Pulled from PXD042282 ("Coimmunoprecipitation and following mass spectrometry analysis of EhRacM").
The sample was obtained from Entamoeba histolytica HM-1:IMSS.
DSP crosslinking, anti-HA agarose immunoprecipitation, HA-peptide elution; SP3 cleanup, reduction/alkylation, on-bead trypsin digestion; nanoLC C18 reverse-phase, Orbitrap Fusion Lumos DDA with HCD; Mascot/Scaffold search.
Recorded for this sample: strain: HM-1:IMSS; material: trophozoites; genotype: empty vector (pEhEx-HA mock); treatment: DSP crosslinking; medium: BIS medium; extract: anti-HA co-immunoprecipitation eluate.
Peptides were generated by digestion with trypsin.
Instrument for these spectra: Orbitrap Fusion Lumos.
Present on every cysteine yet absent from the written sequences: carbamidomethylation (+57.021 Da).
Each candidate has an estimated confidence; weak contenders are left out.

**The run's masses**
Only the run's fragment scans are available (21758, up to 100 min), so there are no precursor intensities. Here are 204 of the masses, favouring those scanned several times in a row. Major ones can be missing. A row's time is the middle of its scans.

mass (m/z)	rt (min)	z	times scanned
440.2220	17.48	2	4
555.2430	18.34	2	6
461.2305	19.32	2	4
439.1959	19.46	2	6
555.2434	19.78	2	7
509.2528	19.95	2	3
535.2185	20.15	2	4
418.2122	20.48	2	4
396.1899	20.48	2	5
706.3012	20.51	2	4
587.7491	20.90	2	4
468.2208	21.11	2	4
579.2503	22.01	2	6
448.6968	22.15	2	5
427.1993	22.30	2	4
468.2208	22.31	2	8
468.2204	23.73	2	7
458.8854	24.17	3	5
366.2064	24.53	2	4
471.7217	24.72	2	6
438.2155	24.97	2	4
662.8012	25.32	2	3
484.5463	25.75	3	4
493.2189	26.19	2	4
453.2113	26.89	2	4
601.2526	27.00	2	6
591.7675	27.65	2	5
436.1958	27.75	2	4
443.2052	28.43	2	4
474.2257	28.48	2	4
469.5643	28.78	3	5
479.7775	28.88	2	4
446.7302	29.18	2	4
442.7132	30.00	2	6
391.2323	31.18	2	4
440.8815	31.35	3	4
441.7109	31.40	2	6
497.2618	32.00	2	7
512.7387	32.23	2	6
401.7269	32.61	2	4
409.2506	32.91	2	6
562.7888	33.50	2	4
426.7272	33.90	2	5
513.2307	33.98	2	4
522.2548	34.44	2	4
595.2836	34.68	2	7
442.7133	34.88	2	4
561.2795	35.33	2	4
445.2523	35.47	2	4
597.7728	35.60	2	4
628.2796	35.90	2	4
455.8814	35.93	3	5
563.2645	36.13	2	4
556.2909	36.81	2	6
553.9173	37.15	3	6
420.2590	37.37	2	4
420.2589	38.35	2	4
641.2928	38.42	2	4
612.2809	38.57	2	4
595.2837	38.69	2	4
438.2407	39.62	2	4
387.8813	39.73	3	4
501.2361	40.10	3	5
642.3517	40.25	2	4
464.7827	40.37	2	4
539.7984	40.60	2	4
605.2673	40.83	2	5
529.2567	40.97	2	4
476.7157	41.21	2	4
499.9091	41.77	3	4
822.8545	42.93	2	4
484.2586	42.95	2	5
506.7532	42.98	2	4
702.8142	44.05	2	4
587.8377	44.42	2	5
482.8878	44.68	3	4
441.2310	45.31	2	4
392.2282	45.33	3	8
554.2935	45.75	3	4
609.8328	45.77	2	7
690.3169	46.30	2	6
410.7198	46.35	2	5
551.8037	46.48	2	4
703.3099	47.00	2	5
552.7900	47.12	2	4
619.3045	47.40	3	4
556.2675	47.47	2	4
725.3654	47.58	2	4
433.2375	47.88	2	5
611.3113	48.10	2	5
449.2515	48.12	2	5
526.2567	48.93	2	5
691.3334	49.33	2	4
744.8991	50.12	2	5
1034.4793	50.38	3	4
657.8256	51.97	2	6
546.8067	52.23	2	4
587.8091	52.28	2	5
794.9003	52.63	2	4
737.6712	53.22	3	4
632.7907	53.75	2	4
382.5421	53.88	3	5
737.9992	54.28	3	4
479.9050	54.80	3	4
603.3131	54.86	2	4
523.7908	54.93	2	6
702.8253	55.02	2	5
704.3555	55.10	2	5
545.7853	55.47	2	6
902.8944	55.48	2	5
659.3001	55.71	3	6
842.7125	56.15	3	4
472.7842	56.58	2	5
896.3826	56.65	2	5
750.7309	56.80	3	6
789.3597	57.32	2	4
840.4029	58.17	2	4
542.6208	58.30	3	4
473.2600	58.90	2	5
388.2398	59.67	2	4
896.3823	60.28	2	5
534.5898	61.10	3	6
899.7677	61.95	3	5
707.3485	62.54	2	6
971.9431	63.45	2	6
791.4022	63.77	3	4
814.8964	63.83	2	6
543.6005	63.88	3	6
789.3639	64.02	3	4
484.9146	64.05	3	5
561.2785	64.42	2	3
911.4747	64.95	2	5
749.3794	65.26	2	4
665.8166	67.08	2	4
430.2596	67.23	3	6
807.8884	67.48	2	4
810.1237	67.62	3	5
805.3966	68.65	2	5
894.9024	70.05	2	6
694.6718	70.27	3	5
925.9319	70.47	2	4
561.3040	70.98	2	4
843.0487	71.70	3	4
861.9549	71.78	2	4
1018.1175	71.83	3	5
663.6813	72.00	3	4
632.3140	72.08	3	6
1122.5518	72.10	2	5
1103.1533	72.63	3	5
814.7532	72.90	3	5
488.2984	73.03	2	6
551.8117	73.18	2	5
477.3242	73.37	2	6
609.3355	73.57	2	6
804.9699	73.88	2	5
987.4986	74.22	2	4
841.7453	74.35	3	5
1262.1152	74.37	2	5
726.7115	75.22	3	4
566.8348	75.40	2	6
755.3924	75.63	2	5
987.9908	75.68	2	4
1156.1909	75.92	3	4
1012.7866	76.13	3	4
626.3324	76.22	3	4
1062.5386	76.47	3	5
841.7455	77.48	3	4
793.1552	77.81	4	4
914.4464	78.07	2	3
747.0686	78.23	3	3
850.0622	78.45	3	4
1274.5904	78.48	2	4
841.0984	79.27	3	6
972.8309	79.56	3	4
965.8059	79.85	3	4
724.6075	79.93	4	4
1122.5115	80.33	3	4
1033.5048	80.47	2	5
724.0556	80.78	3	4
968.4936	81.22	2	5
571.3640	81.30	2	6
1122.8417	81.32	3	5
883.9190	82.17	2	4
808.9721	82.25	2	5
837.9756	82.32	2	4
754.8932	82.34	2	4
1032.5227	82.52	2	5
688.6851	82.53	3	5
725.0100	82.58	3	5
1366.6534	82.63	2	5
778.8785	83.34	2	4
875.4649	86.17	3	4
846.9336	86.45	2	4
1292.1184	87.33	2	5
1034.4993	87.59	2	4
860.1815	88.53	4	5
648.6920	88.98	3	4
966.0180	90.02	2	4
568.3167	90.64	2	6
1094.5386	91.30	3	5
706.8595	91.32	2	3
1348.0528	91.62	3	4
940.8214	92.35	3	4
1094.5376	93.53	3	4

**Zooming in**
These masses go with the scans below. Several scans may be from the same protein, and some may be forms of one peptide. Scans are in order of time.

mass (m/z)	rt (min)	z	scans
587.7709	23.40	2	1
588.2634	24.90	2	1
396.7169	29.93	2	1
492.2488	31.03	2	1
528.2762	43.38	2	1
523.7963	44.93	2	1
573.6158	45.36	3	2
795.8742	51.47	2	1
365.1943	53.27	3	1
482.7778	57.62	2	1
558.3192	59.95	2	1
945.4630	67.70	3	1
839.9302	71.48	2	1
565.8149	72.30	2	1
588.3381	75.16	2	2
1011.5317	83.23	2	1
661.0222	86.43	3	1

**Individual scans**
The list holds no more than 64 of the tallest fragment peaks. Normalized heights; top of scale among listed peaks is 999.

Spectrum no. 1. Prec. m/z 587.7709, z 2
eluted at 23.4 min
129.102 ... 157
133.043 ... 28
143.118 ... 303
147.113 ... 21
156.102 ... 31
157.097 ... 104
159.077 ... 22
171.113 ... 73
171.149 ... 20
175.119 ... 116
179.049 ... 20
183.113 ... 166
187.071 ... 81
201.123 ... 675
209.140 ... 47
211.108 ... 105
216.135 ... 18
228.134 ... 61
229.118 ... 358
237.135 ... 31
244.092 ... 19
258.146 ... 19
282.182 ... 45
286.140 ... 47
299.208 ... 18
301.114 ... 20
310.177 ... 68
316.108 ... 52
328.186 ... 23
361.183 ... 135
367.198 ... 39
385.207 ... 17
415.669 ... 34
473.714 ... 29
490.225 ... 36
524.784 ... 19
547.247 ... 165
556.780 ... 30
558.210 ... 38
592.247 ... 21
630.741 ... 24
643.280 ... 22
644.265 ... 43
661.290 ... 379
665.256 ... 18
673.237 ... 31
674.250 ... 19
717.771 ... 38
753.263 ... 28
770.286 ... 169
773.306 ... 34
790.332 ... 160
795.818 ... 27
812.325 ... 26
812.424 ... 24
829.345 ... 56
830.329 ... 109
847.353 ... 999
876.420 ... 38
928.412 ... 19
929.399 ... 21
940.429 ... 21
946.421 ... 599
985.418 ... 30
Peak labels:
y1	175.119
y3	361.183
y4	490.225
y5	547.247
y6	661.290
y7	790.332
y8	847.353
y9	946.421
y9++	473.714
b2	229.118
b3	328.186
b4	385.207
y6-H2O	643.280
y6-NH3	644.265
y7-NH3	773.306
y8-H2O	829.345
y8-NH3	830.329
y8-NH3++	415.669
y9-H2O	928.412
y9-NH3	929.399
b2-H2O	211.108
b3-H2O	310.177
b4-H2O	367.198
a2	201.123
internal-VG-CO	129.102
internal-VG	157.097
internal-GE-CO	159.077
internal-GE	187.071
internal-EN	244.092
internal-VGE	286.140
internal-GEN	301.114
Shortlist:
1. EVVGENGEGER, near certain

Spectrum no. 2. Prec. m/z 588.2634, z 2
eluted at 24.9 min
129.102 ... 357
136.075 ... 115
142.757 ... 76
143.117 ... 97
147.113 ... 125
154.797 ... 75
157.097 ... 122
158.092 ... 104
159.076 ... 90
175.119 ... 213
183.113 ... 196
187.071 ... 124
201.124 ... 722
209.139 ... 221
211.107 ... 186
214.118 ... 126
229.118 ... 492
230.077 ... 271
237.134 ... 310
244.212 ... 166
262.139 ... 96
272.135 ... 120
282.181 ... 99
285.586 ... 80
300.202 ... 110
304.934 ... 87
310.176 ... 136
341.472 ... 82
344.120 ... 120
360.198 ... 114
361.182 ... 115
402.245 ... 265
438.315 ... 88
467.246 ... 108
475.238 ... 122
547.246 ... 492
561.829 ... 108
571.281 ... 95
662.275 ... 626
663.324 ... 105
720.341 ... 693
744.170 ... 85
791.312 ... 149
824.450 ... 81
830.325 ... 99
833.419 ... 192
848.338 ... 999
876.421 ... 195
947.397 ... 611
Against scan 1, the neutral mass is about 0.99 Da heavier. The peaks in common include that scan's b2, y1, y3 and y5. Moved by the same mass: scan 1's y6 to 662.275, y7 to 791.312, y8 to 848.338, y9 to 947.397.
Peak labels:
y1	175.119
y3	361.182
y5	547.246
y6	662.275
y7	791.312
y8	848.338
y9	947.397
b2	229.118
y1-NH3	158.092
y8-H2O	830.325
b2-H2O	211.107
b3-H2O	310.176
a2	201.124
internal-VG-CO	129.102
internal-VG	157.097
internal-GE-CO	159.076
internal-GE	187.071
Shortlist:
1. EVVGEN[Deamidated]GEGER, near certain

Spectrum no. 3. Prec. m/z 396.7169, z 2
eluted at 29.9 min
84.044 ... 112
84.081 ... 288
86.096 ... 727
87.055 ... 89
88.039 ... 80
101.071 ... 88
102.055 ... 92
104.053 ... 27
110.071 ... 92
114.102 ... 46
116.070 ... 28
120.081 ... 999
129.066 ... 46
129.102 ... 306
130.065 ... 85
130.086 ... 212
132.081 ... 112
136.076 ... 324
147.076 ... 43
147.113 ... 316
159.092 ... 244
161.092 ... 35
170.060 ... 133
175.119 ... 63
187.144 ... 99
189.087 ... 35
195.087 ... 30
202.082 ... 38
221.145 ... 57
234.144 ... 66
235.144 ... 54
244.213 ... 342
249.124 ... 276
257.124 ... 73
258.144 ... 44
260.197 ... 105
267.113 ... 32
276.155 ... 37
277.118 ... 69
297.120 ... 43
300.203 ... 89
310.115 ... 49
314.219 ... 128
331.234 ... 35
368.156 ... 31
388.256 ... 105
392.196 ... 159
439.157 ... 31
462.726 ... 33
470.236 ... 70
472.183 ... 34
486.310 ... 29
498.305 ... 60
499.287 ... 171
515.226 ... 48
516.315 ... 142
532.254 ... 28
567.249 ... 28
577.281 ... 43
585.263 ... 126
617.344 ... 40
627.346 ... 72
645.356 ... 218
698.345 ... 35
Peak labels:
y1	147.113
y2	260.197
y3	331.234
y4	388.256
y5	516.315
y6	645.356
b2	277.118
y1-H2O	129.102
y1-NH3	130.086
y5-NH3	499.287
y6-H2O	627.346
b5-H2O	515.226
a2	249.124
internal-GA	129.066
internal-QGA	257.124
Imm-E-H2O	84.044
Imm-K-NH3	84.081
Imm-L/I	86.096
Imm-Q	101.071
Imm-E	102.055
Imm-F	120.081
Shortlist:
1. FEQGALK, near certain

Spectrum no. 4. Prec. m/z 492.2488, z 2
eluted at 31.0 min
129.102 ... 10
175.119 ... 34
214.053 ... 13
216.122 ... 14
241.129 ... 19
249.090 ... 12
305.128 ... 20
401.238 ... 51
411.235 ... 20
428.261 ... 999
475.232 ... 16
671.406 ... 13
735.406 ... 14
Peak labels:
y6	735.406
b2	249.090
y1-H2O	129.102
y6-CH4SO	671.406
Shortlist:
1. TM[Oxidation]IQIM[Oxidation]SK, toss-up

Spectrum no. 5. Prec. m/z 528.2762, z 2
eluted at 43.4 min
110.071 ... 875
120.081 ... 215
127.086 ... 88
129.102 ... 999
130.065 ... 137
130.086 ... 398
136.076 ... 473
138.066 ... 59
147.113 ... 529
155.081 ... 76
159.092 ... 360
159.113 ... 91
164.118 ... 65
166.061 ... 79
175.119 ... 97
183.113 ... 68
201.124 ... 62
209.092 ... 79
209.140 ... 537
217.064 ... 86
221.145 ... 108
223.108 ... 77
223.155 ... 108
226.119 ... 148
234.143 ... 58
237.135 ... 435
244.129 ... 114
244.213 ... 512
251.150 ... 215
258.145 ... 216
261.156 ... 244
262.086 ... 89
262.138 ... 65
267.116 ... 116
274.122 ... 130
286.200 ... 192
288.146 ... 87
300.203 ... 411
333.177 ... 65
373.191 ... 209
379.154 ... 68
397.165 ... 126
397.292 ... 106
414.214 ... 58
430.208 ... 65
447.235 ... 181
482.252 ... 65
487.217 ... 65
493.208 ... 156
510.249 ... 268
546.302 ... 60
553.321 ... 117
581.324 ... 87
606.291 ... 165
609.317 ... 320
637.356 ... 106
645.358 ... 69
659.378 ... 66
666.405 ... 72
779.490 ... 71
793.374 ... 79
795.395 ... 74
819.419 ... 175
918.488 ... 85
Peak labels:
y1	147.113
y2	261.156
y3	447.235
y4	546.302
y6	819.419
y7	918.488
b2	237.135
b3	397.165
b4	510.249
b5	609.317
b6	795.395
y1-H2O	129.102
y1-NH3	130.086
y2-NH3	244.129
y3-NH3	430.208
b3-H2O	379.154
a2	209.140
a4	482.252
a5	581.324
internal-CI	274.122
internal-VCI	373.191
Imm-H	110.071
Imm-W	159.092
Shortlist:
1. HVCIVWNK, near certain

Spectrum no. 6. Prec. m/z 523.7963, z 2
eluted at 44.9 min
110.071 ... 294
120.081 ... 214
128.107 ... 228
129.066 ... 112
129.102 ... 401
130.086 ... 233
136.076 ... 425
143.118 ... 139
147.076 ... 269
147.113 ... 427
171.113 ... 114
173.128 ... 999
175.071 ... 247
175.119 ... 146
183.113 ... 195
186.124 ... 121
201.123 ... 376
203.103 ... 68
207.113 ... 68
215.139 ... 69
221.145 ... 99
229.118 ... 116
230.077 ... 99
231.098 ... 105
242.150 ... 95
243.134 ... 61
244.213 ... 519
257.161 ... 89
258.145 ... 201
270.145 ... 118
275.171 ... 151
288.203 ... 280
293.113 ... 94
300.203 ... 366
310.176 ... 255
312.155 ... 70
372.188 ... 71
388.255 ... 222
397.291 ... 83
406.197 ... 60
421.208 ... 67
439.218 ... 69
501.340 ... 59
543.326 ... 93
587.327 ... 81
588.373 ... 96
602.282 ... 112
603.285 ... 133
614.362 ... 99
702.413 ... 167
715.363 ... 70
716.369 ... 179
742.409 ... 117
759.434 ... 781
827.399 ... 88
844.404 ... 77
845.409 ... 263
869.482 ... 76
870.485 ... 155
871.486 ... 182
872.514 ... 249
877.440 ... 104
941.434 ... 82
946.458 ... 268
Peak labels:
y1	147.113
y2	275.171
y3	388.255
y4	501.340
y5	588.373
y6	702.413
y7	759.434
y8	872.514
b2	175.071
y1-H2O	129.102
y1-NH3	130.086
y2-H2O	257.161
y2-NH3	258.145
y7-NH3	742.409
b3-H2O	270.145
a2	147.076
internal-SLGN	372.188
Shortlist:
1. SSLGNSILQK, near certain
Likely co-fragmented peptide: VTELYEYK, 2+, precursor 522.77. Ions: b2 201.123, y2 310.176, y3 439.218, y4 602.282, y5 715.363, y6 844.404

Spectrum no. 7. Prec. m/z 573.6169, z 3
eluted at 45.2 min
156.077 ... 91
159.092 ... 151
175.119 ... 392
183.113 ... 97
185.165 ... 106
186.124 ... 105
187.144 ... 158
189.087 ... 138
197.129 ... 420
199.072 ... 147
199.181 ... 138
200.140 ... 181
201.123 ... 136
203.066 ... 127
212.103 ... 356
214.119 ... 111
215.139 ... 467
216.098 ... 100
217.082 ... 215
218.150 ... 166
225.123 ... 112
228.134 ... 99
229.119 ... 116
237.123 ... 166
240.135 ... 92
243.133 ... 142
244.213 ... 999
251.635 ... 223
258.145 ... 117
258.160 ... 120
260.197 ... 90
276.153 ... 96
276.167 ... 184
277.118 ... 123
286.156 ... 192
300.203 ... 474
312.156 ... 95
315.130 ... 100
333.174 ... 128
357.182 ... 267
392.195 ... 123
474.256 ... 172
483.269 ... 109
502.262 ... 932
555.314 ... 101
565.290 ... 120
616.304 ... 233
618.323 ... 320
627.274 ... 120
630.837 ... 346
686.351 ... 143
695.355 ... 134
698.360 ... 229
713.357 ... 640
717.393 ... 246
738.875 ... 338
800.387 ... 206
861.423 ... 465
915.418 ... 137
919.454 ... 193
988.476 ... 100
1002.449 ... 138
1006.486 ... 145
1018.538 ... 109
Peak labels:
y1	175.119
y2	276.167
y4	502.262
y4++	251.635
y5	616.304
y6	713.357
y6++	357.182
y7	800.387
y8	915.418
y9	1002.449
b5	618.323
b6	717.393
b8	919.454
b9	1006.486
b9-H2O	988.476
Shortlist:
1. KNVFEVSDSPNPETR, near certain

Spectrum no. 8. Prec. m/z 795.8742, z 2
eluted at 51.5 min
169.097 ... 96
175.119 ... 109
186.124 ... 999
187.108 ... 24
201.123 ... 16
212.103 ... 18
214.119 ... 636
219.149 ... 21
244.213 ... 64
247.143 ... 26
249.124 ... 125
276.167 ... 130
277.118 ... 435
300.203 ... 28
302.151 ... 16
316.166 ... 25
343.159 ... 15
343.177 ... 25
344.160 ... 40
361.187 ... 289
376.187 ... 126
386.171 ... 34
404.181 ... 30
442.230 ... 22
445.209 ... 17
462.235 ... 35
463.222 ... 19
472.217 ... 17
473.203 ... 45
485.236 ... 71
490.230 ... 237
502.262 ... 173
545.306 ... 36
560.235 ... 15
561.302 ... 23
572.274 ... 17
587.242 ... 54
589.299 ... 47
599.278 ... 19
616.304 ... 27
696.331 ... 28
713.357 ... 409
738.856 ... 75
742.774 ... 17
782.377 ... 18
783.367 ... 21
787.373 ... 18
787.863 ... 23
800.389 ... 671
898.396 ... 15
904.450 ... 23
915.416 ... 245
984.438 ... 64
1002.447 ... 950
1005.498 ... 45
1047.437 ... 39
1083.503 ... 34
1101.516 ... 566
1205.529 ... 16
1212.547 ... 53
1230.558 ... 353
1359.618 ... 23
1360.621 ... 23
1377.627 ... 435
Compared with scan 7, the neutral mass is about 128.10 Da lighter. Shared peaks include that scan's y1, y2, y4, y5, y6, y7, y8 and y9. Shifted by that mass: that scan's b5 to 490.230 (b4 here), b6 to 589.299 (b5 here).
Peak labels:
y1	175.119
y2	276.167
y4	502.262
y5	616.304
y6	713.357
y7	800.389
y8	915.416
y9	1002.447
y10	1101.516
y11	1230.558
y12	1377.627
y13++	738.856
b2	214.119
b3	361.187
b4	490.230
b5	589.299
y4-NH3	485.236
y5-NH3	599.278
y6-NH3	696.331
y7-H2O	782.377
y7-NH3	783.367
y8-NH3	898.396
y9-H2O	984.438
y10-H2O	1083.503
y11-H2O	1212.547
y12-H2O	1359.618
b3-H2O	343.177
b3-NH3	344.160
b4-H2O	472.217
b4-NH3	473.203
b5-NH3	572.274
a2	186.124
a4	462.235
a5	561.302
internal-VS-H2O	169.097
internal-VS	187.108
internal-PN	212.103
internal-VF-CO	219.149
internal-VF	247.143
internal-FE-CO	249.124
internal-FE	277.118
internal-VFE	376.187
internal-FEVS	463.222
y12-H2O isotope	1360.621
Shortlist:
1. NVFEVSDSPNPETR, near certain

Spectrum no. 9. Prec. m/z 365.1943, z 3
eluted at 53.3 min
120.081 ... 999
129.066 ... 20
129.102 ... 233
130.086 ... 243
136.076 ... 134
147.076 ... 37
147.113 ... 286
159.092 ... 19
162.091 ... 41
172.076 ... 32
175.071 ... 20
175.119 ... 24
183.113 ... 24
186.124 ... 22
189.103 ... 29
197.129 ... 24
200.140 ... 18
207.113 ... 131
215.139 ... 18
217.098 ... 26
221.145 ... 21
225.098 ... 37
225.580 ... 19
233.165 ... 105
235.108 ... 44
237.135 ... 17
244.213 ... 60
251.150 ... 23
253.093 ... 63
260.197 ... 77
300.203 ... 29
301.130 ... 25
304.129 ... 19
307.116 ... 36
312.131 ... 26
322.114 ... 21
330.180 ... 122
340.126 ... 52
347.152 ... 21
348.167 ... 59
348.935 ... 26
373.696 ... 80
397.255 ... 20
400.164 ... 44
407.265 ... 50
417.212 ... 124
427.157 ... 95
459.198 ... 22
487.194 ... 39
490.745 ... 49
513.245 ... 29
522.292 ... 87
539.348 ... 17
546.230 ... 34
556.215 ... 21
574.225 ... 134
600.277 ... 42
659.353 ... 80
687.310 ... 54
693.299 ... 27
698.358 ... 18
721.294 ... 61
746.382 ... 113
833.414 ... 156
Peak labels:
y1	147.113
y2	260.197
y3	407.265
y4	522.292
y5	659.353
y5++	330.180
y6	746.382
y6++	373.696
y7	833.414
y7++	417.212
y8++	490.745
b6	687.310
y1-H2O	129.102
y1-NH3	130.086
a2	233.165
internal-SS-CO	147.076
internal-SS	175.071
internal-FS-CO	207.113
internal-FS-H2O	217.098
internal-SH	225.098
internal-FS	235.108
internal-HD	253.093
internal-SSH	312.131
internal-SHD-H2O	322.114
internal-SHD	340.126
internal-HDF	400.164
internal-SSHD	427.157
internal-FSSH	459.198
internal-SHDF	487.194
internal-HDFL	513.245
Imm-F	120.081
Shortlist:
1. IFSSHDFLK, near certain

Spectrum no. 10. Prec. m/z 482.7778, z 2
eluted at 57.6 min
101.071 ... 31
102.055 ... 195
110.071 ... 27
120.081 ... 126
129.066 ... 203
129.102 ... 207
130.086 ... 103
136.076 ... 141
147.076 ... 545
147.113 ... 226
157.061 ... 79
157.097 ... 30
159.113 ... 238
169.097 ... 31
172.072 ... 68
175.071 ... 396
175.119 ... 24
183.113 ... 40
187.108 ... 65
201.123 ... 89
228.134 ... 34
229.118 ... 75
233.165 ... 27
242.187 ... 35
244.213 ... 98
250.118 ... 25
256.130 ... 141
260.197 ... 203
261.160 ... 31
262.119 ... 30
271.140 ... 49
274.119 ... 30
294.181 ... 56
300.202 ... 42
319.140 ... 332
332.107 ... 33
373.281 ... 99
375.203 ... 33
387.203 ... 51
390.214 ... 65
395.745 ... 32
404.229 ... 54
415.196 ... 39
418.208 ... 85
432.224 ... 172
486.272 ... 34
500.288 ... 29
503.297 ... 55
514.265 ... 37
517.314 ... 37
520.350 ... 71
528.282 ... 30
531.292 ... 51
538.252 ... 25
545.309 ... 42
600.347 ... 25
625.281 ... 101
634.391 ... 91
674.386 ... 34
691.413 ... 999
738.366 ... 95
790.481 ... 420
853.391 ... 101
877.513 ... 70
Peak labels:
y1	147.113
y2	260.197
y3	373.281
y4	520.350
y5	634.391
y6	691.413
y7	790.481
y7++	395.745
y8	877.513
b2	175.071
y1-H2O	129.102
y1-NH3	130.086
y2-H2O	242.187
y6-NH3	674.386
b2-H2O	157.061
b3-H2O	256.130
a2	147.076
internal-VG	157.097
internal-SV-CO	159.113
internal-SV-H2O	169.097
internal-GN	172.072
internal-SV	187.108
internal-FI-CO	233.165
internal-FI	261.160
internal-NF	262.119
internal-VGN	271.140
internal-GNF	319.140
internal-NFI	375.203
internal-VGNF	418.208
internal-GNFI	432.224
Imm-F	120.081
Shortlist:
1. SSVGNFILK, near certain
Likely co-fragmented peptide: LDISDEFK, 2+, precursor 483.74. Ions: b2 229.118, y2 294.181, y4 538.252, y5 625.281, y6 738.366, y7 853.391

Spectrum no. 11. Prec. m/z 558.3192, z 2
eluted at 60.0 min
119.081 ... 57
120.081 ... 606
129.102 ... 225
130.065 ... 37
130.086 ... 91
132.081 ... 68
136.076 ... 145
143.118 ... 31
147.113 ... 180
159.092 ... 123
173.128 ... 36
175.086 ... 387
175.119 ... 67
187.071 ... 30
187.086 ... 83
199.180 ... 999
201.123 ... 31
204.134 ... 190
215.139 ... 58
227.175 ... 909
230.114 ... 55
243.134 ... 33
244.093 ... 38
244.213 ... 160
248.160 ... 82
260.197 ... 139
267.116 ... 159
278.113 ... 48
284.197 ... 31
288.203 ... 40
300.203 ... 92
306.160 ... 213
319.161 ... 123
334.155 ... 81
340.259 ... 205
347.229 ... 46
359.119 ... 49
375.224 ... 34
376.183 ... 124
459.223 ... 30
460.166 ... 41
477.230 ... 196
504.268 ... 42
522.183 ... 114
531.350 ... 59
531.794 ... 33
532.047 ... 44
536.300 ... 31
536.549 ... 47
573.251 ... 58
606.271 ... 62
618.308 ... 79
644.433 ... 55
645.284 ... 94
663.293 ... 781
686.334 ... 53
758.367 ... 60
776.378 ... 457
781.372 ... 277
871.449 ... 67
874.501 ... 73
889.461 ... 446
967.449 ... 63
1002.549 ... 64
Peak labels:
y1	147.113
y2	204.134
y3	319.161
y4	376.183
y5	477.230
y6	606.271
y7	663.293
y8	776.378
y9	889.461
y10	1002.549
b2	227.175
b3	340.259
y1-H2O	129.102
y1-NH3	130.086
y5-H2O	459.223
y5-H2O++	230.114
y7-H2O	645.284
y8-H2O	758.367
y9-H2O	871.449
a2	199.180
internal-GE	187.071
internal-LIG	284.197
Shortlist:
1. LLLIGETGN[Deamidated]GK, near certain

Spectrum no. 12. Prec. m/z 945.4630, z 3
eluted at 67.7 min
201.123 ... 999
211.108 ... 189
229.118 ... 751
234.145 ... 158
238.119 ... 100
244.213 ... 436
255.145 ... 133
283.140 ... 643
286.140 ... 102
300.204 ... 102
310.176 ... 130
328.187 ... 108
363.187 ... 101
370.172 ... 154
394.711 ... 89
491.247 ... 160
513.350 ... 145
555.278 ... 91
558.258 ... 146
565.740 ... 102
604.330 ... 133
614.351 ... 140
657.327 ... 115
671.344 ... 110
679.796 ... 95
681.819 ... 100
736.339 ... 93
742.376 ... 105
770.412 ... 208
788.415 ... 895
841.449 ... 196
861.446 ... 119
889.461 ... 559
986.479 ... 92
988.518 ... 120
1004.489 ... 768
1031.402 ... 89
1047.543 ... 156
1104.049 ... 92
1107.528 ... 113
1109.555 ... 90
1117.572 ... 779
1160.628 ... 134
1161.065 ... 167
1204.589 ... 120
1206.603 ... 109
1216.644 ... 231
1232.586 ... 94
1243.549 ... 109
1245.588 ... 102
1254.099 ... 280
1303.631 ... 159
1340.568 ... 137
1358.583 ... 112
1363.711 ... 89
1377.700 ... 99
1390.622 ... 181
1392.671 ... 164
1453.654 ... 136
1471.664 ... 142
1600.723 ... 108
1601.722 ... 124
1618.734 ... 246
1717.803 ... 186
Compared with scan 1, this peptide measures about 1659.84 Da heavier. Recurring here: scan 1's b2 and b3. Shifted by that mass, divided by the ion's charge: scan 1's y9++ to 1303.631 (y24++ here).
Peak labels:
y2	234.145
y3	363.187
y4	491.247
y5	604.330
y7	788.415
y7++	394.711
y8	889.461
y9	1004.489
y10	1117.572
y11	1216.644
y12	1363.711
y20++	1104.049
y21++	1161.065
y23++	1254.099
y24++	1303.631
b2	229.118
b3	328.187
b12	1243.549
b13	1358.583
b13++	679.796
b14	1471.664
b14++	736.339
b15	1618.734
b16	1717.803
y7-H2O	770.412
y9-H2O	986.479
y23-NH3++	1245.588
b2-H2O	211.108
b3-H2O	310.176
b13-H2O	1340.568
b14-H2O	1453.654
b15-H2O	1600.723
b15-NH3	1601.722
a2	201.123
internal-VGE	286.140
internal-PSLQE	555.278
Shortlist:
1. EVVGENGEGERSDLFVIDTPSLQESK, near certain

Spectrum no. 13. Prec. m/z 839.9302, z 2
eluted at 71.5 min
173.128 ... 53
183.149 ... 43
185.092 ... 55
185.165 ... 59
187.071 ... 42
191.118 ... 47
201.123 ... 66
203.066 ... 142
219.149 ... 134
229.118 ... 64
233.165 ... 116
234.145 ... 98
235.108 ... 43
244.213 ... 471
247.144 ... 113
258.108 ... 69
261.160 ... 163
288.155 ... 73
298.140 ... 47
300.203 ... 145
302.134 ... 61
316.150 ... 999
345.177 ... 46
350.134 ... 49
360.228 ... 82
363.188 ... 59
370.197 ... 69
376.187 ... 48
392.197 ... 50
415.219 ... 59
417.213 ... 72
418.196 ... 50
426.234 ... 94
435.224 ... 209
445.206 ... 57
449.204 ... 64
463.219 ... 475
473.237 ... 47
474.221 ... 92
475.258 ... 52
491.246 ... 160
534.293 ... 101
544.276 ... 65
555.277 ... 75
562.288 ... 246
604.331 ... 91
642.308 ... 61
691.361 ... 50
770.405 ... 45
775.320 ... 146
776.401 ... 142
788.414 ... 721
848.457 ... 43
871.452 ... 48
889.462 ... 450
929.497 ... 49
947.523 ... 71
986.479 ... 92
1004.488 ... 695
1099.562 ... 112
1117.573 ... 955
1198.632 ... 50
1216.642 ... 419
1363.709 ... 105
Compared with scan 12, this peptide measures about 1155.52 Da lighter. Shared peaks include that scan's y4, y5, y7, y8, y9, y10, y11 and y12. Moved by the same mass: scan 12's b13 to 203.066 (b2 here), b14 to 316.150 (b3 here), b15 to 463.219 (b4 here), b16 to 562.288 (b5 here).
Peak labels:
y2	234.145
y3	363.188
y4	491.246
y5	604.331
y6	691.361
y7	788.414
y8	889.462
y9	1004.488
y10	1117.573
y11	1216.642
y12	1363.709
b2	203.066
b3	316.150
b4	463.219
b5	562.288
y3-H2O	345.177
y4-H2O	473.237
y4-NH3	474.221
y7-H2O	770.405
y8-H2O	871.452
y9-H2O	986.479
y10-H2O	1099.562
y11-H2O	1198.632
b3-H2O	298.140
b4-H2O	445.206
b5-H2O	544.276
a3	288.155
a4	435.224
a5	534.293
internal-SL-CO	173.128
internal-PS	185.092
internal-SL	201.123
internal-FV-CO	219.149
internal-DL	229.118
internal-LF-CO	233.165
internal-FV	247.144
internal-QE	258.108
internal-LF	261.160
internal-LFV	360.228
internal-DLF	376.187
internal-PSLQ	426.234
internal-DLFV	475.258
internal-PSLQE	555.277
internal-PSLQES	642.308
Shortlist:
1. SDLFVIDTPSLQESK, near certain

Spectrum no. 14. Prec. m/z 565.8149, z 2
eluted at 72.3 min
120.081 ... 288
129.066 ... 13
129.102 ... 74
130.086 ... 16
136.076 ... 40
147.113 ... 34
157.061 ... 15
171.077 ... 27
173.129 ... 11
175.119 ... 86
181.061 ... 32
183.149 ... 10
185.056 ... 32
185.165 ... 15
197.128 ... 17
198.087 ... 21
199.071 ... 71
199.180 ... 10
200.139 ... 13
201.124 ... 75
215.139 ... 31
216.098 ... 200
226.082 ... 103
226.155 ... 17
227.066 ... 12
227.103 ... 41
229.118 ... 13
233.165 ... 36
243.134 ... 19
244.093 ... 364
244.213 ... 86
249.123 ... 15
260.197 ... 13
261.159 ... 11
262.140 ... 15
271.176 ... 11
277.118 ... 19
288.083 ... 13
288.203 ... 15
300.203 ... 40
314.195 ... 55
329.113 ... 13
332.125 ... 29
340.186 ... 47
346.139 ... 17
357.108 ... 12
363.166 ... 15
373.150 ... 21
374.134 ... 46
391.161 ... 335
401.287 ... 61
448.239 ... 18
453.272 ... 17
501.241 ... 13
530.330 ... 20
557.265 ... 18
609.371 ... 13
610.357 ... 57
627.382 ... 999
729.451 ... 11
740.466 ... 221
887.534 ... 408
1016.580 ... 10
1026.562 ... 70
Peak labels:
y1	175.119
y2	288.203
y3	401.287
y4	530.330
y5	627.382
y5++	314.195
y6	740.466
y7	887.534
y8	1016.580
b2	244.093
b3	391.161
y2-NH3	271.176
y5-H2O	609.371
y5-NH3	610.357
b2-H2O	226.082
b2-NH3	227.066
b3-H2O	373.150
b3-NH3	374.134
a2	216.098
a3	363.166
internal-EL-CO	215.139
internal-PE	227.103
internal-FI-CO	233.165
internal-EL	243.134
internal-EF-CO	249.123
internal-FI	261.159
internal-EF	277.118
internal-IPE	340.186
internal-IPEL	453.272
Imm-F	120.081
Shortlist:
1. NEFIPELLR, likely
2. NEFLPELLR, long shot

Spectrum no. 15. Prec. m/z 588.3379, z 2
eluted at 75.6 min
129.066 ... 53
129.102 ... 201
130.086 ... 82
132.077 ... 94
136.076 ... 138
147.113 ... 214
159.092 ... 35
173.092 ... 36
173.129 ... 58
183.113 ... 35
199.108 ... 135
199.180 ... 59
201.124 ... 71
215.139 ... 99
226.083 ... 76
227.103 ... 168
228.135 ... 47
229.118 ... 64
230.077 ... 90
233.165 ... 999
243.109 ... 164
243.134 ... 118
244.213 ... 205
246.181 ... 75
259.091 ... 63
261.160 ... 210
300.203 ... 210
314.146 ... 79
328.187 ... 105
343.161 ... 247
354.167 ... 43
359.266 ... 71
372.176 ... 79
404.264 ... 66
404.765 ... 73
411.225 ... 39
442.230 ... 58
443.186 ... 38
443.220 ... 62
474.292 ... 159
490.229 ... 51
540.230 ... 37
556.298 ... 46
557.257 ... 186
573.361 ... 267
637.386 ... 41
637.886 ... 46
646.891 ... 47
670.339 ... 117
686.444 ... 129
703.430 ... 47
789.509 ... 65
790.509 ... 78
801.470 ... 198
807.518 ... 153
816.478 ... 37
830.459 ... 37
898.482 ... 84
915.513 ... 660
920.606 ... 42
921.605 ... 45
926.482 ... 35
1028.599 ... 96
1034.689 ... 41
Peak labels:
y1	147.113
y2	246.181
y3	359.266
y4	474.292
y5	573.361
y6	686.444
y7	801.470
y8	915.513
y9	1028.599
b2	261.160
b4	490.229
y1-H2O	129.102
y1-NH3	130.086
y8-NH3	898.482
a2	233.165
internal-DI-CO	201.124
internal-LN	228.135
internal-DI	229.118
internal-ND	230.077
internal-DIV	328.187
internal-LND	343.161
internal-NDIV	442.230
Shortlist:
1. FLNDIVDIVK, near certain

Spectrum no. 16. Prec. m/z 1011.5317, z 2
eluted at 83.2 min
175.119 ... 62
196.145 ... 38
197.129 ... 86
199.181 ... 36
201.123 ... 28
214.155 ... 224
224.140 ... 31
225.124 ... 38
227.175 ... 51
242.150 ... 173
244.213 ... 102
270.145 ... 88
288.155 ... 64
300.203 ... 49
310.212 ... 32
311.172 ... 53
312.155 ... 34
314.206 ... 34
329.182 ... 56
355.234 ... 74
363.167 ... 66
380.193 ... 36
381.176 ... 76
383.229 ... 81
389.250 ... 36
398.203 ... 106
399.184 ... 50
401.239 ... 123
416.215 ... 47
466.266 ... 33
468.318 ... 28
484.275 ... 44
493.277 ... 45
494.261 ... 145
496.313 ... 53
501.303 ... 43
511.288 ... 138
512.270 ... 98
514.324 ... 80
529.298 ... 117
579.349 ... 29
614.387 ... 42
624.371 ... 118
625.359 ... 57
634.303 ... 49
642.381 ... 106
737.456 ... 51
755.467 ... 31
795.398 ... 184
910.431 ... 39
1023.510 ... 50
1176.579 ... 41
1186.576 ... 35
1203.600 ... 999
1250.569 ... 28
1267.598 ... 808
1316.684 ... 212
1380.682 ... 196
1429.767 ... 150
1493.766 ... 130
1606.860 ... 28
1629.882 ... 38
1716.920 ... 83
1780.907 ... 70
Peak labels:
y1	175.119
y3	389.250
y6	795.398
y7	910.431
y8	1023.510
y10	1267.598
y10++	634.303
y11	1380.682
y12	1493.766
y13	1606.860
y15	1780.907
b2	242.150
b3	329.182
b4	416.215
b5	529.298
b6	642.381
b7	755.467
y10-CH4SO	1203.600
y10-NH3	1250.569
y11-CH4SO	1316.684
y12-CH4SO	1429.767
y14-CH4SO	1629.882
y15-CH4SO	1716.920
b2-H2O	224.140
b2-NH3	225.124
b3-H2O	311.172
b3-NH3	312.155
b4-H2O	398.203
b4-NH3	399.184
b5-H2O	511.288
b5-NH3	512.270
b6-H2O	624.371
b6-NH3	625.359
b7-H2O	737.456
a2	214.155
a5	501.303
a6	614.387
internal-LL-CO	199.181
internal-IS	201.123
internal-LL	227.175
internal-ISS-H2O	270.145
internal-ISS	288.155
internal-SLL	314.206
internal-ISSL	401.239
Shortlist:
1. QISSLLLPM[Oxidation]LDYNELTR, near certain

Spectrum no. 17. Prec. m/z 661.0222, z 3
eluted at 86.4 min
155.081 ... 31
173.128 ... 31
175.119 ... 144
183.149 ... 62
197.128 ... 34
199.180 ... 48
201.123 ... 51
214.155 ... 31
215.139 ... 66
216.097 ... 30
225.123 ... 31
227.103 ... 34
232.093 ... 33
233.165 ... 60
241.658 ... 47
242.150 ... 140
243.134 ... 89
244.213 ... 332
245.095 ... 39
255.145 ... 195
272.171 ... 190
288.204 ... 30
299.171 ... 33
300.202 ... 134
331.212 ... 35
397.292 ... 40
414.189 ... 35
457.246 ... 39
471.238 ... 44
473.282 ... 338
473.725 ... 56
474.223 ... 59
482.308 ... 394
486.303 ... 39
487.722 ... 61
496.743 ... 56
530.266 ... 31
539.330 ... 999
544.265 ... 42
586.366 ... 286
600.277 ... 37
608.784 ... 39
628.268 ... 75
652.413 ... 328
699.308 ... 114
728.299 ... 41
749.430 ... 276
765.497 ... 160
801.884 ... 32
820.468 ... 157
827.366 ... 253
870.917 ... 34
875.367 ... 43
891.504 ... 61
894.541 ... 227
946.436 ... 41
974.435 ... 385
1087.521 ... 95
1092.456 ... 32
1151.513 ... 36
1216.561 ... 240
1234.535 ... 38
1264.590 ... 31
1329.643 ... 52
Peak labels:
y1	175.119
y2	272.171
y4	482.308
y4++	241.658
y5	539.330
y6	652.413
y7	765.497
y8	894.541
b5	628.268
b6	699.308
b7	827.366
b7++	414.189
b8	974.435
b8++	487.722
b9	1087.521
b9++	544.265
b10	1216.561
b10++	608.784
b11	1329.643
y2-NH3	255.145
b10-NH3++	600.277
a2	201.123
a8	946.436
internal-GP	155.081
internal-IE-CO	215.139
internal-IE-H2O	225.123
internal-IE	243.134
Shortlist:
1. VEDHFAQFIELLGPIPR, near certain

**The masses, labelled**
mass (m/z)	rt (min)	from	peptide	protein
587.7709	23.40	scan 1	EVVGENGEGER	AIG1 family protein, putative (B1N607)
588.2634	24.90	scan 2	EVVGEN[Deamidated]GEGER	AIG1 family protein, putative (B1N607)
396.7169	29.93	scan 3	FEQGALK	non-specific serine/threonine protein kinase (C4LXY1)
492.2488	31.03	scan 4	TM[Oxidation]IQIM[Oxidation]SK (uncertain)	AIG1 family protein, putative (B1N607), if the peptide is right
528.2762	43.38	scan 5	HVCIVWNK	AIG1 family protein, putative (B1N607)
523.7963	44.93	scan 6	SSLGNSILQK	a variant or close relative of AIG1 family protein, putative (B1N607)
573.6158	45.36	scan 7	KNVFEVSDSPNPETR	AIG1 family protein, putative (B1N607)
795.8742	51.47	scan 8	NVFEVSDSPNPETR	AIG1 family protein, putative (B1N607)
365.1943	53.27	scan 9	IFSSHDFLK	AIG1 family protein, putative (B1N607)
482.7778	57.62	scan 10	SSVGNFILK	AIG1 family protein, putative (B1N607)
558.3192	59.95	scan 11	LLLIGETGN[Deamidated]GK	AIG1 family protein, putative (B1N607)
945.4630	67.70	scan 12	EVVGENGEGERSDLFVIDTPSLQESK	AIG1 family protein, putative (B1N607)
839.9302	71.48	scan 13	SDLFVIDTPSLQESK	AIG1 family protein, putative (B1N607)
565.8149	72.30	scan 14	NEFIPELLR (I or L uncertain)	AIG1 family protein, putative (B1N607)
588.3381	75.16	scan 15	FLNDIVDIVK	AIG1 family protein, putative (B1N607)
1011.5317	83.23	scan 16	QISSLLLPM[Oxidation]LDYNELTR	non-specific serine/threonine protein kinase (C4LXY1)
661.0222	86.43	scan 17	VEDHFAQFIELLGPIPR	non-specific serine/threonine protein kinase (C4LXY1)

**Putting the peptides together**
- Scans 1, 2, 5, 6, 7, 8, 9, 10, 11, 12, 13, 14 and 15: 12 peptides of AIG1 family protein, putative (EHI_109120, B1N607) or of its close relatives. Scan 4 may belong here too.
- Scans 3, 16 and 17: 3 peptides of non-specific serine/threonine protein kinase (EHI_035500, C4LXY1). These scans cover residues 69-75, 277-293 and 342-358 of its 371 residues.